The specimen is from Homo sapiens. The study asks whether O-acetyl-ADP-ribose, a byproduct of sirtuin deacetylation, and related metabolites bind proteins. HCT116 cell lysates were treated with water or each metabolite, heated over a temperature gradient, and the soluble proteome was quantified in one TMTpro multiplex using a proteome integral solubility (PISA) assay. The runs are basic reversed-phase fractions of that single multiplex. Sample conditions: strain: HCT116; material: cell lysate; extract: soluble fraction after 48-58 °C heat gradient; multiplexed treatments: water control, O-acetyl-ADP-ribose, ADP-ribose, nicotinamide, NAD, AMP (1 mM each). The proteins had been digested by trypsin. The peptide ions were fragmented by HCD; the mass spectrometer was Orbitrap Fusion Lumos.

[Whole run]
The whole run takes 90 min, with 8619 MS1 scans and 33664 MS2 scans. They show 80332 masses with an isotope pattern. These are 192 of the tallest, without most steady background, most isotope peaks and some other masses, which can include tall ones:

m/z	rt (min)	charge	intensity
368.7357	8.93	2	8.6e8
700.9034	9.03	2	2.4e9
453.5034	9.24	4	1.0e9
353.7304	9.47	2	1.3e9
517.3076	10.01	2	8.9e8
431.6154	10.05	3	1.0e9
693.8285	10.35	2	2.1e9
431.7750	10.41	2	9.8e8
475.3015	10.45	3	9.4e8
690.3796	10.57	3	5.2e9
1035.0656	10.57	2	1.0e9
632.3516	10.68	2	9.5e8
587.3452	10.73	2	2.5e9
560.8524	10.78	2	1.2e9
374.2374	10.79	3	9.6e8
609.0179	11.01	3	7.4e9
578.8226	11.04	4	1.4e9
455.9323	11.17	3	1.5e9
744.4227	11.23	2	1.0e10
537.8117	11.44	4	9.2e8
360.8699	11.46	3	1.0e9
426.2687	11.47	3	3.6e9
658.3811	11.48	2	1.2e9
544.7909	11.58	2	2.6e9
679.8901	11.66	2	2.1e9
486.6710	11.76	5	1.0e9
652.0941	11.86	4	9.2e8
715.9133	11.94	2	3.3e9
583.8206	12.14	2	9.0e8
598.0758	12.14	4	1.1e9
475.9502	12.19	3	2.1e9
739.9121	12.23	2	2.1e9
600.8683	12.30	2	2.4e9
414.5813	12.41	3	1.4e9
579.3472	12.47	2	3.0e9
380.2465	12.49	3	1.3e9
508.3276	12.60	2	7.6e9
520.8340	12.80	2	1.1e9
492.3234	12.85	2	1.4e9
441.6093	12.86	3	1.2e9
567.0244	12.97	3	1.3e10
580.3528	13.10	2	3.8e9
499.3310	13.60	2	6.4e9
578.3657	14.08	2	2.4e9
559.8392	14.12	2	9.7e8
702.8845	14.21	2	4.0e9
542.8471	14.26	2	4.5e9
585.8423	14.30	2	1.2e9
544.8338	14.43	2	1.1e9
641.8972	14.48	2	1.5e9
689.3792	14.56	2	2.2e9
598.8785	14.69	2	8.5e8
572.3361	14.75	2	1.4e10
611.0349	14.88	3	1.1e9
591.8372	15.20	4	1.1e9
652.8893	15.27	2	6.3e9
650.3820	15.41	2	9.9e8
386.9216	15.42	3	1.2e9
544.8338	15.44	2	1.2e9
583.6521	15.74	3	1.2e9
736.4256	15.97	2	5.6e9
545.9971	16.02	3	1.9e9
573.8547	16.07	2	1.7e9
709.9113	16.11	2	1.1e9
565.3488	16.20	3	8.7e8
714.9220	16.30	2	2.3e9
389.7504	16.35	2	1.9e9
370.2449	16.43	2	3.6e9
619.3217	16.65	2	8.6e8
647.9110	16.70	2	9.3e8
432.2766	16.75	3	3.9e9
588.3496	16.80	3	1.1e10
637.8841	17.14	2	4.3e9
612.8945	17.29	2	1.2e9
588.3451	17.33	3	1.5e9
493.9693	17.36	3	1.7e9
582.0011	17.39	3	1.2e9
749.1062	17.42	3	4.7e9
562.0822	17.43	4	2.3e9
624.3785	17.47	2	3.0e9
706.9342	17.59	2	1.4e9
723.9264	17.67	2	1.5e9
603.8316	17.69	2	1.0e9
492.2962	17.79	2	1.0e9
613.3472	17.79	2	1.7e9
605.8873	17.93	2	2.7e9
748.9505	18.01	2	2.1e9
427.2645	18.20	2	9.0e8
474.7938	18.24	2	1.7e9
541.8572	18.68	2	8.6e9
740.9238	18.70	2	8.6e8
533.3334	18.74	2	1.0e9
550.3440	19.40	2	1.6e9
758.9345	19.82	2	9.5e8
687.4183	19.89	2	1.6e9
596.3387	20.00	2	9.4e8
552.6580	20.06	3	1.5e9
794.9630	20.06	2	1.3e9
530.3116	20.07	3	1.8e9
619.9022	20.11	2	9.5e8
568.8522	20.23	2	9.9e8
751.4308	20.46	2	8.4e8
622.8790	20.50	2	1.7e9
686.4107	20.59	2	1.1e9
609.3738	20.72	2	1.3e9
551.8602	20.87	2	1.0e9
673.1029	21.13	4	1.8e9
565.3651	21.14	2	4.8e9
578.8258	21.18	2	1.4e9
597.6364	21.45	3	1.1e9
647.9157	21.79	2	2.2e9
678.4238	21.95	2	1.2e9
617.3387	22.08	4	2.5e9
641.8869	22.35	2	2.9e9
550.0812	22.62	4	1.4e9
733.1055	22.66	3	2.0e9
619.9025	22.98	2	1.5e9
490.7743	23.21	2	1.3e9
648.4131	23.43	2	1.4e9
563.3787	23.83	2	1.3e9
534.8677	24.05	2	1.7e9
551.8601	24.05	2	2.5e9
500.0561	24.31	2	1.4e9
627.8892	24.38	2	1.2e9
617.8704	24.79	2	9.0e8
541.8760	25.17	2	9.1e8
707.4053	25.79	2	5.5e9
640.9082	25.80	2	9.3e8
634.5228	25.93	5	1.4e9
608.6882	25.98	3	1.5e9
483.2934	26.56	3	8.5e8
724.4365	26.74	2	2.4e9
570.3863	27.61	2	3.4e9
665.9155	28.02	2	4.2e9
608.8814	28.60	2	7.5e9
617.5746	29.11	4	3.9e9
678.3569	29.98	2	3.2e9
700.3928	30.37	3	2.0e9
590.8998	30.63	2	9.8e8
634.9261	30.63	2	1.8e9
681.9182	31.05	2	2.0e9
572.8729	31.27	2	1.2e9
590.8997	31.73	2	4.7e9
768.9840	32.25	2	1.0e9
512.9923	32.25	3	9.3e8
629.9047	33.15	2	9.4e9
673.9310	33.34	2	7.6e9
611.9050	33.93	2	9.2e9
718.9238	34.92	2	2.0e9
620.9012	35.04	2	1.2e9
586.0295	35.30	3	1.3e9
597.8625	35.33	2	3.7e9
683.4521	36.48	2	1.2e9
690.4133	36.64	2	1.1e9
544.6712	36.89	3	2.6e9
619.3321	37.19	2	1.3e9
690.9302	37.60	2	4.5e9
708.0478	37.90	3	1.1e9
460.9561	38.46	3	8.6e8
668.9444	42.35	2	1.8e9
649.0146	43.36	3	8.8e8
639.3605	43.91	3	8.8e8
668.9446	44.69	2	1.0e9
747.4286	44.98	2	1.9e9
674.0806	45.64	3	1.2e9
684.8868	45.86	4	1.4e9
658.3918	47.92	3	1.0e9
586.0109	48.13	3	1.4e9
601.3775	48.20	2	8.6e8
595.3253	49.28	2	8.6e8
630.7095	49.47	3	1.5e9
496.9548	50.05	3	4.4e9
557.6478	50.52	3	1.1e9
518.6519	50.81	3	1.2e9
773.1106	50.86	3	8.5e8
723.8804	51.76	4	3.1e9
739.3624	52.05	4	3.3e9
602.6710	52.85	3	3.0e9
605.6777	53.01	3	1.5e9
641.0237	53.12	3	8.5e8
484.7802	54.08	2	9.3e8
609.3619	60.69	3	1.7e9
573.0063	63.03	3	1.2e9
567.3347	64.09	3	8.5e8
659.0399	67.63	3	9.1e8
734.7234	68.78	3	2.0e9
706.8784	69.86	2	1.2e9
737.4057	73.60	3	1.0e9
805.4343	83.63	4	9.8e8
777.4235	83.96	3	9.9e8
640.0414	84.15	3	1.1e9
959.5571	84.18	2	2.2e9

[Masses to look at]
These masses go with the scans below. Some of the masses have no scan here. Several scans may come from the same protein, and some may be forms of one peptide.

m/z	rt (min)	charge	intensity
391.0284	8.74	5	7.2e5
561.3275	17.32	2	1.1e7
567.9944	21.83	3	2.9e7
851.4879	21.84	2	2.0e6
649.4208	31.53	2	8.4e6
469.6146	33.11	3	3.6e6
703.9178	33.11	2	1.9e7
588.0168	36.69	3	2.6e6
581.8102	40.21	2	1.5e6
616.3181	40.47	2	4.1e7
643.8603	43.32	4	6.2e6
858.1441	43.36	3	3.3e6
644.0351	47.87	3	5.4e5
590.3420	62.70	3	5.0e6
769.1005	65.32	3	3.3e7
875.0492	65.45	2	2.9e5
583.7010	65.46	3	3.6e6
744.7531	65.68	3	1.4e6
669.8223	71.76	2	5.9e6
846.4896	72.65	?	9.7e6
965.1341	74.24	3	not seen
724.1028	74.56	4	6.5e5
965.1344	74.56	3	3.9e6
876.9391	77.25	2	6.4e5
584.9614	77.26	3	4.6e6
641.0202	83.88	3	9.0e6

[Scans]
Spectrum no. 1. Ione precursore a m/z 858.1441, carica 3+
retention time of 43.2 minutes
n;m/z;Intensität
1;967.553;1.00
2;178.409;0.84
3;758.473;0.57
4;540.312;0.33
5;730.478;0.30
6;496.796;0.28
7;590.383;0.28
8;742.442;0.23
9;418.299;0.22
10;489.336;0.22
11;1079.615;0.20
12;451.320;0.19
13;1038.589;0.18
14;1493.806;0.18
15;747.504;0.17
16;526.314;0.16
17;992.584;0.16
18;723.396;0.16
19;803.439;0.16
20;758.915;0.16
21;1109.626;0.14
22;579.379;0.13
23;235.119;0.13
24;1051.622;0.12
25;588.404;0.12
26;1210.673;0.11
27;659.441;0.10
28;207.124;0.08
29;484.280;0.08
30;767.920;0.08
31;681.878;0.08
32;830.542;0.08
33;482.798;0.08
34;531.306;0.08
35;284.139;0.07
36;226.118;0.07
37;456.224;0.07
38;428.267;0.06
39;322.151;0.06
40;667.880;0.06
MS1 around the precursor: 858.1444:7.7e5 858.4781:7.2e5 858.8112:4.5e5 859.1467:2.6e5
Possible peptides:
* [TMTpro]-IATPAPHSPWTAAPQYQK[TMTpro] (confidence 99%)
Protein: N-acetylglucosamine-6-sulfatase (GNS, P15586)
Fragment matches:
967.553	y5
758.473	b5
540.312	b8²⁺
730.478	a5
496.796	b7²⁺
590.383	b3
742.442	y3
418.299	b1
489.336	b2
1079.615	b8
451.320	y1
1038.589	y6
1493.806	y10
992.584	b7
723.396	b11-H2O²⁺
803.439	b13²⁺
758.915	b12-H2O²⁺
1109.626	y7
579.379	y2
235.119	int(PH)
1051.622	a8
1210.673	y8
207.124	int(PH-CO)
484.280	y5²⁺
767.920	b12²⁺
681.878	b10²⁺
531.306	b8-H2O²⁺
284.139	int(PW)
226.118	int(PQ)
456.224	int(PWTA)
322.151	int(PHS)

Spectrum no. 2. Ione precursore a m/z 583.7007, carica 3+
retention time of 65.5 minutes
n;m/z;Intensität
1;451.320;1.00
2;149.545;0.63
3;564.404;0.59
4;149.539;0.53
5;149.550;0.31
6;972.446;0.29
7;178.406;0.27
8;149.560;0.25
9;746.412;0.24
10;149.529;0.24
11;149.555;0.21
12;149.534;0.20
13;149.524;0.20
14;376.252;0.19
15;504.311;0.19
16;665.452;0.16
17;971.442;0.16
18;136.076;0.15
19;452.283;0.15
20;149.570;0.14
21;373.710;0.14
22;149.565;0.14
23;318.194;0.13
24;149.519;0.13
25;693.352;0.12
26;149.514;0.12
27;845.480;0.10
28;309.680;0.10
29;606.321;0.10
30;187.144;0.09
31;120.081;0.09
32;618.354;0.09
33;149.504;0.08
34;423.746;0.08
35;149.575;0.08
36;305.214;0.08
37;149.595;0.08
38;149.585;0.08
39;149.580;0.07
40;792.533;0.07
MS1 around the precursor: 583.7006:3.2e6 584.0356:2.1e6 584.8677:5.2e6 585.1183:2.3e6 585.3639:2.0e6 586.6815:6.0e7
Possible peptides:
* [TMTpro]-AQNQVLNLIK[TMTpro] (confidence 99%)
Protein: Replication protein A 32 kDa subunit (RPA2, P15927)
Fragment matches:
451.320	y1
564.404	y2
746.412	b4
376.252	b1
504.311	b2
845.480	b5
618.354	b3
305.214	intact tag

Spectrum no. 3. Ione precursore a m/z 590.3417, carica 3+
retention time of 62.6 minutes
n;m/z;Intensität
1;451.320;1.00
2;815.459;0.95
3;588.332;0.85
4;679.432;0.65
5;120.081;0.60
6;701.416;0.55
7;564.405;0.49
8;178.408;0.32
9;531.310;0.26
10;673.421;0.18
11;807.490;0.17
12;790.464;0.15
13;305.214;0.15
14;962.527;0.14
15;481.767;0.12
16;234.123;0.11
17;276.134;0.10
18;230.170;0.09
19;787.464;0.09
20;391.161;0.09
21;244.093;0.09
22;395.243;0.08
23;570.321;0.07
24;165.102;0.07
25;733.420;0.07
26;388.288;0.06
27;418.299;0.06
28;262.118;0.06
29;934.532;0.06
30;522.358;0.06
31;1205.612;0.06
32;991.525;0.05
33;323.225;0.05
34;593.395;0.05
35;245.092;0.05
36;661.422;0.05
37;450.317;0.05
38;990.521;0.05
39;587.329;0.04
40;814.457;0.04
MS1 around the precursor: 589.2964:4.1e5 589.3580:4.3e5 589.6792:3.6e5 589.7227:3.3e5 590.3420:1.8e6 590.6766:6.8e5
Possible peptides:
* [TMTpro]-PEGLNFQDLK[TMTpro] (confidence 99%)
Protein: Replication protein A 32 kDa subunit (RPA2, P15927)
Fragment matches:
451.320	y1
815.459	b5
588.332	b3
679.432	y3
120.081	immonium F
701.416	b4
564.405	y2
531.310	b2
673.421	a4
807.490	y4
790.464	y4-NH3
305.214	intact tag
962.527	b6
234.123	int(NF-CO)
276.134	int(FQ)
787.464	a5
391.161	int(FQD)
244.093	int(QD)
395.243	y4-H2O²⁺
570.321	b3-H2O
262.118	int(NF)
934.532	a6
1205.612	b8
661.422	y3-H2O

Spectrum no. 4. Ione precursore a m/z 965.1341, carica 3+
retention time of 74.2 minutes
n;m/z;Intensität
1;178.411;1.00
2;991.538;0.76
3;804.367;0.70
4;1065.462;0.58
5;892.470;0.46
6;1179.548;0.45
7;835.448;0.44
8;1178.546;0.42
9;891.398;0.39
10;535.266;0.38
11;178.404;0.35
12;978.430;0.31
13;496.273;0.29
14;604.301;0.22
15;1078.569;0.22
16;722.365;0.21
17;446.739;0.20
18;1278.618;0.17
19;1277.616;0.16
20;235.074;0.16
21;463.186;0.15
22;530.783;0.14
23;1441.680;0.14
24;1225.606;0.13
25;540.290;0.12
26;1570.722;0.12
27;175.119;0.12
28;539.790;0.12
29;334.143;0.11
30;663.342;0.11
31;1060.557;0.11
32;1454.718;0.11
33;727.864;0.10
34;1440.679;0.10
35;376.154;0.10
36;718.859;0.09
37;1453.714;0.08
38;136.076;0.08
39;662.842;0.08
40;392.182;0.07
Possible peptides:
* [TMTpro]-SESGGLGVSM[Oxidation]VEYVLSSSPGDSC[Carbamidomethyl]LR (confidence 99%)
Protein: Pumilio homolog 1 (PUM1, Q14671)
Fragment matches:
991.538	b8
804.367	y7
1065.462	y10
892.470	b7
1179.548	y11 13C
835.448	b6
1178.546	y11
891.398	y8
535.266	y4
978.430	y9
1078.569	b9
722.365	b5
1278.618	y12 13C
1277.616	y12
235.074	int(SM[Oxidation])
463.186	int(SM[Oxidation]VE)
1441.680	y13 13C
1225.606	b10
175.119	y1
334.143	int(VSM[Oxidation])
1060.557	b9-H2O
1454.718	b12 13C
1440.679	y13
376.154	int(M[Oxidation]VE)
1453.714	b12
136.076	immonium Y
392.182	int(VEY)

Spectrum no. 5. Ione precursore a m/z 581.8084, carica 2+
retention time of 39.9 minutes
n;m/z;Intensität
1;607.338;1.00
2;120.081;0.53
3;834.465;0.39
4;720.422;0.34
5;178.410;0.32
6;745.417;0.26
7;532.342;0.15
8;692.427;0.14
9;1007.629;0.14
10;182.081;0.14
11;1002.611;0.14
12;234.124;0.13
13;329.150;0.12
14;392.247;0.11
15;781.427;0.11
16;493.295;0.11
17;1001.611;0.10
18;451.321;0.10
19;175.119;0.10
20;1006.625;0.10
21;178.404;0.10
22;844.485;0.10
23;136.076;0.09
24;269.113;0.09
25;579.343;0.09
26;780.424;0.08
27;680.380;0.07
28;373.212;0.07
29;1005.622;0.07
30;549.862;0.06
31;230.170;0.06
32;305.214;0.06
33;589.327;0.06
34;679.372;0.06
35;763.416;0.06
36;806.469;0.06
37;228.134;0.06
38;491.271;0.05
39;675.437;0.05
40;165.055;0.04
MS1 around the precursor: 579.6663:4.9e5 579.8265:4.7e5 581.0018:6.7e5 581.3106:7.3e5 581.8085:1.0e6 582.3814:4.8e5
Possible peptides:
* [TMTpro]-STNINFY (confidence 99%)
Protein: Integrin alpha-2 (ITGA2, P17301)
Fragment matches:
607.338	b3
120.081	immonium F
834.465	b5
720.422	b4
692.427	a4
182.081	y1
329.150	y2
392.247	b1
493.295	b2
136.076	immonium Y
579.343	a3
305.214	intact tag
589.327	b3-H2O
806.469	a5
228.134	int(NI)

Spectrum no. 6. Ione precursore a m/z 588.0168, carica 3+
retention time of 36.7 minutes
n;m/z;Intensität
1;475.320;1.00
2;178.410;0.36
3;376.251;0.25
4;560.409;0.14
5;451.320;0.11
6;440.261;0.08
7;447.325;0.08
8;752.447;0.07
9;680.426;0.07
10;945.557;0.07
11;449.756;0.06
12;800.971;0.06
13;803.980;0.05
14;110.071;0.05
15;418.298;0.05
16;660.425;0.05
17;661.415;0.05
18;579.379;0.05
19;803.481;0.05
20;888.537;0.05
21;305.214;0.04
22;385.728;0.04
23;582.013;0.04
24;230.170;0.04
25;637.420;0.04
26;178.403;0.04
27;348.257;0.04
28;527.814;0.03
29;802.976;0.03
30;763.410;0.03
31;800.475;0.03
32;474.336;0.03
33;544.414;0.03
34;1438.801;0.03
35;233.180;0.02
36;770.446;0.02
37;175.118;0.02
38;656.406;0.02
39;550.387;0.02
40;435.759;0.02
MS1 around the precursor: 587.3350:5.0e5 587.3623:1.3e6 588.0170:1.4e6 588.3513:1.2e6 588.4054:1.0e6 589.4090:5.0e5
Possible peptides:
* [TMTpro]-LLELN[Deamidated]GHTQK[TMTpro] (confidence 95%)
Protein: WD repeat-containing protein 41 (WDR41, Q9HAD4)
Fragment matches:
451.320	y1
680.426	y3
945.557	b6
110.071	immonium H
418.298	b1
660.425	b3
579.379	y2
888.537	b5
305.214	intact tag
582.013	parent-H2O³⁺

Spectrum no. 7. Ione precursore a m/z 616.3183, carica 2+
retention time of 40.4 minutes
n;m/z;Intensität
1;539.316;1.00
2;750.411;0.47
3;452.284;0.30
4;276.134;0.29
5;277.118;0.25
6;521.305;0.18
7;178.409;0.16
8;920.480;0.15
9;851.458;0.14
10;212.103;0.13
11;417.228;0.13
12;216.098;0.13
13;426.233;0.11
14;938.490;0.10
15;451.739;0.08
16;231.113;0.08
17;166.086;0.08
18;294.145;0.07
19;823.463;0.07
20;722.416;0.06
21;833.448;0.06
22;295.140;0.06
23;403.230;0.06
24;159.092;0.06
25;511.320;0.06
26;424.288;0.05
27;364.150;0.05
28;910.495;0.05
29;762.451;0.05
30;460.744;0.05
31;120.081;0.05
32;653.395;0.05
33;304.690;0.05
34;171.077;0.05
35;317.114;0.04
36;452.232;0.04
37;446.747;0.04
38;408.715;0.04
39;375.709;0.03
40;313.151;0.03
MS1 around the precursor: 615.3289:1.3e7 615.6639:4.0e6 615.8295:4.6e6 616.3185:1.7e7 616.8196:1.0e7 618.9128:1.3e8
Possible peptides:
* [TMTpro]-FSPNTSQF (confidence 99%)
Protein: Mitotic checkpoint protein BUB3 (BUB3, O43684)
Fragment matches:
539.316	b2
750.411	b4
452.284	b1
276.134	y2-H2O
277.118	y2-NH3
521.305	b2-H2O
920.480	b6-H2O
851.458	b5
212.103	int(PN)
216.098	int(NT)
938.490	b6
166.086	y1
294.145	y2
823.463	a5
722.416	a4
833.448	b5-H2O
295.140	int(PNT-H2O)
511.320	a2
424.288	a1
364.150	y3-NH3
910.495	a6
120.081	immonium F
313.151	int(PNT)

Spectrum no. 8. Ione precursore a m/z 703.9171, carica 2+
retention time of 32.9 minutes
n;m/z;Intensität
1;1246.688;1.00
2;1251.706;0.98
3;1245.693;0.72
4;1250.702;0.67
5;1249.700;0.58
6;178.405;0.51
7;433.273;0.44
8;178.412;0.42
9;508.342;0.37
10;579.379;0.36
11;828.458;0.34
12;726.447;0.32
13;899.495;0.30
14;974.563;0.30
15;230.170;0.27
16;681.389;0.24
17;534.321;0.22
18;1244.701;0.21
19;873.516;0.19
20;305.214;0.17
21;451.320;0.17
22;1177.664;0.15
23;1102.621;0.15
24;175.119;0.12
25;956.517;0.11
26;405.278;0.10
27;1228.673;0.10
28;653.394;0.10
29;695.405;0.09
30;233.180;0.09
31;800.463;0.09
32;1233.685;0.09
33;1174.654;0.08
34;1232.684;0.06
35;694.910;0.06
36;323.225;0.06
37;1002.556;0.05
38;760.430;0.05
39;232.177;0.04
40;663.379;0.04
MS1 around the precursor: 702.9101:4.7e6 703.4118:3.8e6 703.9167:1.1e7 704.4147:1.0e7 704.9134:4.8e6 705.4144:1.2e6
Possible peptides:
* [TMTpro]-QTFFAGK[TMTpro] (confidence 99%)
Protein: N-acetylglucosamine-6-sulfatase (GNS, P15586)
Fragment matches:
433.273	b1
508.342	y2
579.379	y3
828.458	b4
726.447	y4
899.495	b5
974.563	y6
681.389	b3
534.321	b2
873.516	y5
305.214	intact tag
451.320	y1
956.517	b6
405.278	a1
653.394	a3
695.405	parent-NH3²⁺
800.463	a4
694.910	parent-H2O²⁺
663.379	b3-H2O

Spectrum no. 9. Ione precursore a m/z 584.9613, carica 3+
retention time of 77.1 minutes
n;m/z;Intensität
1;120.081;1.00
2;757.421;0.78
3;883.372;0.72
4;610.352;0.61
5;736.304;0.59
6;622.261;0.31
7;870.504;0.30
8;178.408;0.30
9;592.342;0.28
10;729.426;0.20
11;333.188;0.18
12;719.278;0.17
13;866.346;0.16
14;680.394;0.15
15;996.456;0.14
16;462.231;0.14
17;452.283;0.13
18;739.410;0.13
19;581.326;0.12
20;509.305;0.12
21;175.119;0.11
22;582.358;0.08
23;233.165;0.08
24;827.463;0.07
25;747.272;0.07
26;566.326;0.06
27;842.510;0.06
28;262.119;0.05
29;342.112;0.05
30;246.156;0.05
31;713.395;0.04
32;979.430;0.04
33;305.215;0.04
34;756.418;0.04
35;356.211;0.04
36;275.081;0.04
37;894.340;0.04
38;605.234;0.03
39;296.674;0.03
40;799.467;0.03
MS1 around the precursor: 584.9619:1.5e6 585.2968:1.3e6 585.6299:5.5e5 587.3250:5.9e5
Possible peptides:
* [TMTpro]-FGTFLFNC[Carbamidomethyl]ESAR (confidence 99%)
Protein: Myotubularin (MTM1, Q13496)
Fragment matches:
120.081	immonium F
757.421	b4
883.372	y7
610.352	b3
736.304	y6
622.261	y5
870.504	b5
592.342	b3-H2O
729.426	a4
333.188	y3
719.278	y6-NH3
866.346	y7-NH3
996.456	y8
462.231	y4
452.283	b1
739.410	b4-H2O
509.305	b2
175.119	y1
582.358	a3
842.510	a5
262.119	int(FN)
246.156	y2
979.430	y8-NH3
305.215	intact tag
275.081	int(NC[Carbamidomethyl])
605.234	y5-NH3

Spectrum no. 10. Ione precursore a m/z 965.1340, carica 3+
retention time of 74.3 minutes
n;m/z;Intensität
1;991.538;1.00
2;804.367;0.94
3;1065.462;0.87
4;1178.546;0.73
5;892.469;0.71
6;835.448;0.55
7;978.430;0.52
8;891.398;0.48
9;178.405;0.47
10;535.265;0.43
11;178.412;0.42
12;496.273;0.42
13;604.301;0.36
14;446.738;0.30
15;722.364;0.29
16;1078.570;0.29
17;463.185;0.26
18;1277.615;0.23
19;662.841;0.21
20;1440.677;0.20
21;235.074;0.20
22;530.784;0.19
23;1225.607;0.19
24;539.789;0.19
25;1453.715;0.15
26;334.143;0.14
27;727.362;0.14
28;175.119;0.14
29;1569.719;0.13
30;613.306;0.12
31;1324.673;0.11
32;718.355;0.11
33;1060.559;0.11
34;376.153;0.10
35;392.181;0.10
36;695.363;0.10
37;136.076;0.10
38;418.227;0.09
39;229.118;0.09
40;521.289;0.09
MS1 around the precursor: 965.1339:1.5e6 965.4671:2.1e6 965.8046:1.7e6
The same precursor as scan 4 and at about the same time. Recurring here: scan 4's y4, y7, y8, y9, y10, y11, y12 and y13.
Possible peptides:
* [TMTpro]-SESGGLGVSM[Oxidation]VEYVLSSSPGDSC[Carbamidomethyl]LR (confidence 99%)
Protein: Pumilio homolog 1 (PUM1, Q14671)
Fragment matches:
991.538	b8
804.367	y7
1065.462	y10
1178.546	y11
892.469	b7
835.448	b6
978.430	y9
891.398	y8
535.265	y4
722.364	b5
1078.570	b9
463.185	int(SM[Oxidation]VE)
1277.615	y12
1440.677	y13
235.074	int(SM[Oxidation])
1225.607	b10
1453.715	b12
334.143	int(VSM[Oxidation])
175.119	y1
1569.719	y14
1324.673	b11
1060.559	b9-H2O
376.153	int(M[Oxidation]VE)
392.181	int(VEY)
136.076	immonium Y
229.118	int(VE)
521.289	b2

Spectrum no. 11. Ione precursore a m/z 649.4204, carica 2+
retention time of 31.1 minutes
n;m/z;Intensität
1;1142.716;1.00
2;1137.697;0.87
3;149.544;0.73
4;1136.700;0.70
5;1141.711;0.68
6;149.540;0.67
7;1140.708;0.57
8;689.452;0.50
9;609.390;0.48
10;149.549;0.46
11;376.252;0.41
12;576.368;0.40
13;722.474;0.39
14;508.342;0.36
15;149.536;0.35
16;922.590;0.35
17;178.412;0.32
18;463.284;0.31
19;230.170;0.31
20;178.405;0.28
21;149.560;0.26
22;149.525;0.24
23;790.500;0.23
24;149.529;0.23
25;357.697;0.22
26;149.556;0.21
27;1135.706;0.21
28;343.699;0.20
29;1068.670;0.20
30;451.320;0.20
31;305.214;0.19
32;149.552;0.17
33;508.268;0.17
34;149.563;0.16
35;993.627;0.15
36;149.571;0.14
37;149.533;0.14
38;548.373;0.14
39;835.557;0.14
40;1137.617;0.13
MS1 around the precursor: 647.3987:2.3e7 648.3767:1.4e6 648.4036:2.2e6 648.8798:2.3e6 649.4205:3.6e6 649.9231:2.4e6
Possible peptides:
* [TMTpro]-ASILTGK[TMTpro] (confidence 99%)
Protein: N-acetylglucosamine-6-sulfatase (GNS, P15586)
Fragment matches:
689.452	b4
609.390	y3
376.252	b1
576.368	b3
722.474	y4
508.342	y2
922.590	y6
463.284	b2
790.500	b5
451.320	y1
305.214	intact tag
548.373	a3
835.557	y5

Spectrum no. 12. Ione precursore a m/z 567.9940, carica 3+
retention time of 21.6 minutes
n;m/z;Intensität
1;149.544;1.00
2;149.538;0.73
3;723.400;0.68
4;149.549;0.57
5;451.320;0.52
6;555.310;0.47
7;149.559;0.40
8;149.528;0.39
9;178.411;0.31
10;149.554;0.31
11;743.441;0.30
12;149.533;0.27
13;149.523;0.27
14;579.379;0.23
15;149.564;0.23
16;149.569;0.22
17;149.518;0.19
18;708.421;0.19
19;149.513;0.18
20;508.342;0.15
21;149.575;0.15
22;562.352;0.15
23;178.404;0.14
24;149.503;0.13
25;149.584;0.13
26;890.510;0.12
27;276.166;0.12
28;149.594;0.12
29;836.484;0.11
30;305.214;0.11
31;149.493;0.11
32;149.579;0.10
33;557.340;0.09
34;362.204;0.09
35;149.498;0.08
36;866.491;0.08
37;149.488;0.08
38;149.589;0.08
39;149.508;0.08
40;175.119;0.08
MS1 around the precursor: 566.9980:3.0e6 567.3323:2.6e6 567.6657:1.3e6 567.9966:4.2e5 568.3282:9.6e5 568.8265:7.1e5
Possible peptides:
* [TMTpro]-SYPALSAEQK[TMTpro] (confidence 99%)
Protein: Fructose-bisphosphate aldolase C (ALDOC, P09972)
Fragment matches:
723.400	b4
451.320	y1
555.310	b2
579.379	y2
708.421	y3
562.352	y2-NH3
836.484	b5
305.214	intact tag
866.491	y5

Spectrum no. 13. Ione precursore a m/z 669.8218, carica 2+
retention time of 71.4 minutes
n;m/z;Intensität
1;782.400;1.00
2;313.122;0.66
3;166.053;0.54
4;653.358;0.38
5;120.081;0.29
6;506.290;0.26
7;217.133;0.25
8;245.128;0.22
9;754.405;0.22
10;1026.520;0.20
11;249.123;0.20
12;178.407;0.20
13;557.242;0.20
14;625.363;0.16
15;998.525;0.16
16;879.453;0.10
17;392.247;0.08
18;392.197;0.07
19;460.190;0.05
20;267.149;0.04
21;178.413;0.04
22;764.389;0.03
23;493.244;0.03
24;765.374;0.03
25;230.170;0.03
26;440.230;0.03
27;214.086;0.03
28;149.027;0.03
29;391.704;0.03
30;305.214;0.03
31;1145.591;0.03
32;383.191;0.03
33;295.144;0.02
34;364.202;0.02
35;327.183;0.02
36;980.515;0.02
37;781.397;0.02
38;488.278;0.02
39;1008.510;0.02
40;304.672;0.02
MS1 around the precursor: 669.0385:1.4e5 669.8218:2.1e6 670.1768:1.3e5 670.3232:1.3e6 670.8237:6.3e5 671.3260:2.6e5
Possible peptides:
* [TMTpro]-SNFEPFFM[Oxidation] (confidence 99%)
Protein: N-acetylglucosamine-6-sulfatase (GNS, P15586)
Fragment matches:
782.400	b4
313.122	y2
166.053	y1
653.358	b3
120.081	immonium F
506.290	b2
217.133	int(PF-CO)
245.128	int(PF)
754.405	a4
1026.520	b6
249.123	y2-CH4SO
557.242	y4
625.363	a3
998.525	a6
879.453	b5
392.247	b1
392.197	int(PFF)
460.190	y3
267.149	int(FF-CO)
764.389	b4-H2O
493.244	y4-CH4SO
765.374	b4-NH3
305.214	intact tag
295.144	int(FF)
488.278	b2-H2O
1008.510	b6-H2O

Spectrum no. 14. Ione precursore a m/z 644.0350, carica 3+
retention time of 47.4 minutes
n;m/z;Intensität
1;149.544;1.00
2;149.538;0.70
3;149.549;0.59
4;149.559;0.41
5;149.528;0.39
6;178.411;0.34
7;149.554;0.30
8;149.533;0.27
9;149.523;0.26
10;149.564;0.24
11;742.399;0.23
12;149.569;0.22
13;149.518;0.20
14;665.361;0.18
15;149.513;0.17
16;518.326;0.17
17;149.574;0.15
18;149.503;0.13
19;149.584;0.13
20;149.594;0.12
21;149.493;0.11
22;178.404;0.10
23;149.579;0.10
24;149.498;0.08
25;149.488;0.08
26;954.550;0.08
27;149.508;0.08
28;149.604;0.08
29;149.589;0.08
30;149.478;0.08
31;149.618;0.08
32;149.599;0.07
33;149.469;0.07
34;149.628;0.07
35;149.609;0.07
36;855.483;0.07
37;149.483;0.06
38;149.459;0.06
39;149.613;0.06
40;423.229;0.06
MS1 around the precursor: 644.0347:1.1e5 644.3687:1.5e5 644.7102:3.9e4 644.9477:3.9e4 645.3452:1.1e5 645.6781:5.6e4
Possible peptides:
* [TMTpro]-NVM[Oxidation]PTLVIPAHYVR (confidence 90%)
Protein: Protein FAM171A2 (FAM171A2, A8MVW0)
Fragment matches:
742.399	y6
665.361	b3
518.326	b2
954.550	y8
855.483	y7

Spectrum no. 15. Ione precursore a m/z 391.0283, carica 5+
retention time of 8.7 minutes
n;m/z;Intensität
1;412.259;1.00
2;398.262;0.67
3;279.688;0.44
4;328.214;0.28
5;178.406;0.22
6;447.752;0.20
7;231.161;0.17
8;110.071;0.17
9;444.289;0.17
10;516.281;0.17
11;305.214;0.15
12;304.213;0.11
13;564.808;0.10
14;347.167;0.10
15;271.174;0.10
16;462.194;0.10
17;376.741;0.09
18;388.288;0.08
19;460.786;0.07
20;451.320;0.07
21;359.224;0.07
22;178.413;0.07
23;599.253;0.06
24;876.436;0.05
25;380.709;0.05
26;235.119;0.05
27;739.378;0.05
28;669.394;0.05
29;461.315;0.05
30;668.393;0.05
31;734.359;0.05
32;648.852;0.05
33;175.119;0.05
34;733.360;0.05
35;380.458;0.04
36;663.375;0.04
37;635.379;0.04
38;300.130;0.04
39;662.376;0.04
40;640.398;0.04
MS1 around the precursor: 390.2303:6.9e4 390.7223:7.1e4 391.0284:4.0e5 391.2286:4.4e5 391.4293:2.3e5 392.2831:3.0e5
Possible peptides:
* [TMTpro]-RPPPAPHDGDRK[TMTpro] (confidence 99%)
Protein: Protein PRRC2A (PRRC2A, P48634)
Fragment matches:
412.259	b5²⁺
279.688	b2²⁺
328.214	b3²⁺
447.752	y5²⁺
231.161	b1²⁺
110.071	immonium H
516.281	y6²⁺
305.214	intact tag
304.213	y2²⁺
564.808	y7²⁺
271.174	b2-NH3²⁺
376.741	b4²⁺
460.786	b6²⁺
451.320	y1
235.119	int(PH)
461.315	b1
648.852	y9²⁺

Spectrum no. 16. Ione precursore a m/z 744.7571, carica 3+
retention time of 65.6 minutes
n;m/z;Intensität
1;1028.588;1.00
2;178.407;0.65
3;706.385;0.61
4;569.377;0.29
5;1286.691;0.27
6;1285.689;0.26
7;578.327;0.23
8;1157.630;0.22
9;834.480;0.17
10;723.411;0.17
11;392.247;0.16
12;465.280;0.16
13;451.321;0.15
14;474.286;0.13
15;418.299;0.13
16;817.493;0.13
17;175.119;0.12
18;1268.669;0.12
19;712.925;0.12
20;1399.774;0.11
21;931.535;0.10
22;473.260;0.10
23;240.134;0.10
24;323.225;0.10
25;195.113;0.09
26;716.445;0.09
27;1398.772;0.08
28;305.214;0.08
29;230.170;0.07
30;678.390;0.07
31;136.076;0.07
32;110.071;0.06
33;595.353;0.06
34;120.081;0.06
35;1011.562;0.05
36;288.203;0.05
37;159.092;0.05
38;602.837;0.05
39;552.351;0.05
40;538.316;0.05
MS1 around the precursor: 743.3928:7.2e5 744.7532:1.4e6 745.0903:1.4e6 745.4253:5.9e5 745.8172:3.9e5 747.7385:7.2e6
Possible peptides:
* SWQK[TMTpro]IQEPNTFPAILR (confidence 99%)
Protein: N-acetylglucosamine-6-sulfatase (GNS, P15586)
Fragment matches:
1028.588	y9
569.377	y5
1286.691	y11 13C
1285.689	y11
1157.630	y10
834.480	b4
465.280	b5-H2O²⁺
474.286	b5²⁺
817.493	y7
175.119	y1
1268.669	y11-NH3
1399.774	y12 13C
931.535	y8
716.445	y6
1398.772	y12
305.214	intact tag
120.081	immonium F
1011.562	y9-NH3
288.203	y2
159.092	immonium W
602.837	b7²⁺
552.351	y5-NH3
538.316	b6²⁺

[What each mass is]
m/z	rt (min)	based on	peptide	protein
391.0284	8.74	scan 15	[TMTpro]-RPPPAPHDGDRK[TMTpro]	PRRC2A
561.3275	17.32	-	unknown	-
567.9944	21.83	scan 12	[TMTpro]-SYPALSAEQK[TMTpro]	ALDOC
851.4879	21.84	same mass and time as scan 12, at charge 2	[TMTpro]-SYPALSAEQK[TMTpro]	ALDOC
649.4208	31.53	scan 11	[TMTpro]-ASILTGK[TMTpro]	GNS
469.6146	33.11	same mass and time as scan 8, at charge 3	[TMTpro]-QTFFAGK[TMTpro]	GNS
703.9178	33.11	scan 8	[TMTpro]-QTFFAGK[TMTpro]	GNS
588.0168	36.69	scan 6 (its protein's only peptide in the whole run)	[TMTpro]-LLELN[Deamidated]GHTQK[TMTpro]	WDR41 (rests on one peptide)
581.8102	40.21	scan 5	[TMTpro]-STNINFY	ITGA2
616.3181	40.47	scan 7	[TMTpro]-FSPNTSQF	BUB3
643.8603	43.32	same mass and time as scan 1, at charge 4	[TMTpro]-IATPAPHSPWTAAPQYQK[TMTpro]	GNS
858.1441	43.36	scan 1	[TMTpro]-IATPAPHSPWTAAPQYQK[TMTpro]	GNS
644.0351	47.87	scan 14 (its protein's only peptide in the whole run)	[TMTpro]-NVM[Oxidation]PTLVIPAHYVR	FAM171A2 (rests on one peptide)
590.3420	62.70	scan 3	[TMTpro]-PEGLNFQDLK[TMTpro]	RPA2
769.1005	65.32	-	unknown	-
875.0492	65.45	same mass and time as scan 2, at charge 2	[TMTpro]-AQNQVLNLIK[TMTpro]	RPA2
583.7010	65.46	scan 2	[TMTpro]-AQNQVLNLIK[TMTpro]	RPA2
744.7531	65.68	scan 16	SWQK[TMTpro]IQEPNTFPAILR	GNS
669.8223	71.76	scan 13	[TMTpro]-SNFEPFFM[Oxidation]	GNS
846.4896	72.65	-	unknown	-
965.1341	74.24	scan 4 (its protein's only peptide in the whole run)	[TMTpro]-SESGGLGVSM[Oxidation]VEYVLSSSPGDSC[Carbamidomethyl]LR	PUM1 (rests on one peptide)
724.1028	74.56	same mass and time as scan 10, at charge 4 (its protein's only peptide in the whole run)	[TMTpro]-SESGGLGVSM[Oxidation]VEYVLSSSPGDSC[Carbamidomethyl]LR	PUM1 (rests on one peptide)
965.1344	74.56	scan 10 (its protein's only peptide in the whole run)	[TMTpro]-SESGGLGVSM[Oxidation]VEYVLSSSPGDSC[Carbamidomethyl]LR	PUM1 (rests on one peptide)
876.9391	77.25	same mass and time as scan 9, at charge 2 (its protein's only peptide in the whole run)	[TMTpro]-FGTFLFNC[Carbamidomethyl]ESAR	MTM1 (rests on one peptide)
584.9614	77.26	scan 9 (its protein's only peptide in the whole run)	[TMTpro]-FGTFLFNC[Carbamidomethyl]ESAR	MTM1 (rests on one peptide)
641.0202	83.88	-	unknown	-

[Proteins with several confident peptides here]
- Scans 1, 8, 11, 13 and 16: 5 peptides of N-acetylglucosamine-6-sulfatase (GNS, P15586). These scans cover residues 96-102, 122-137, 143-149, 220-227 and 229-246 of its 552 residues.
- Scans 2 and 3: 2 peptides of Replication protein A 32 kDa subunit (RPA2, P15927). These scans cover residues 208-217 and 222-231 of its 270 residues.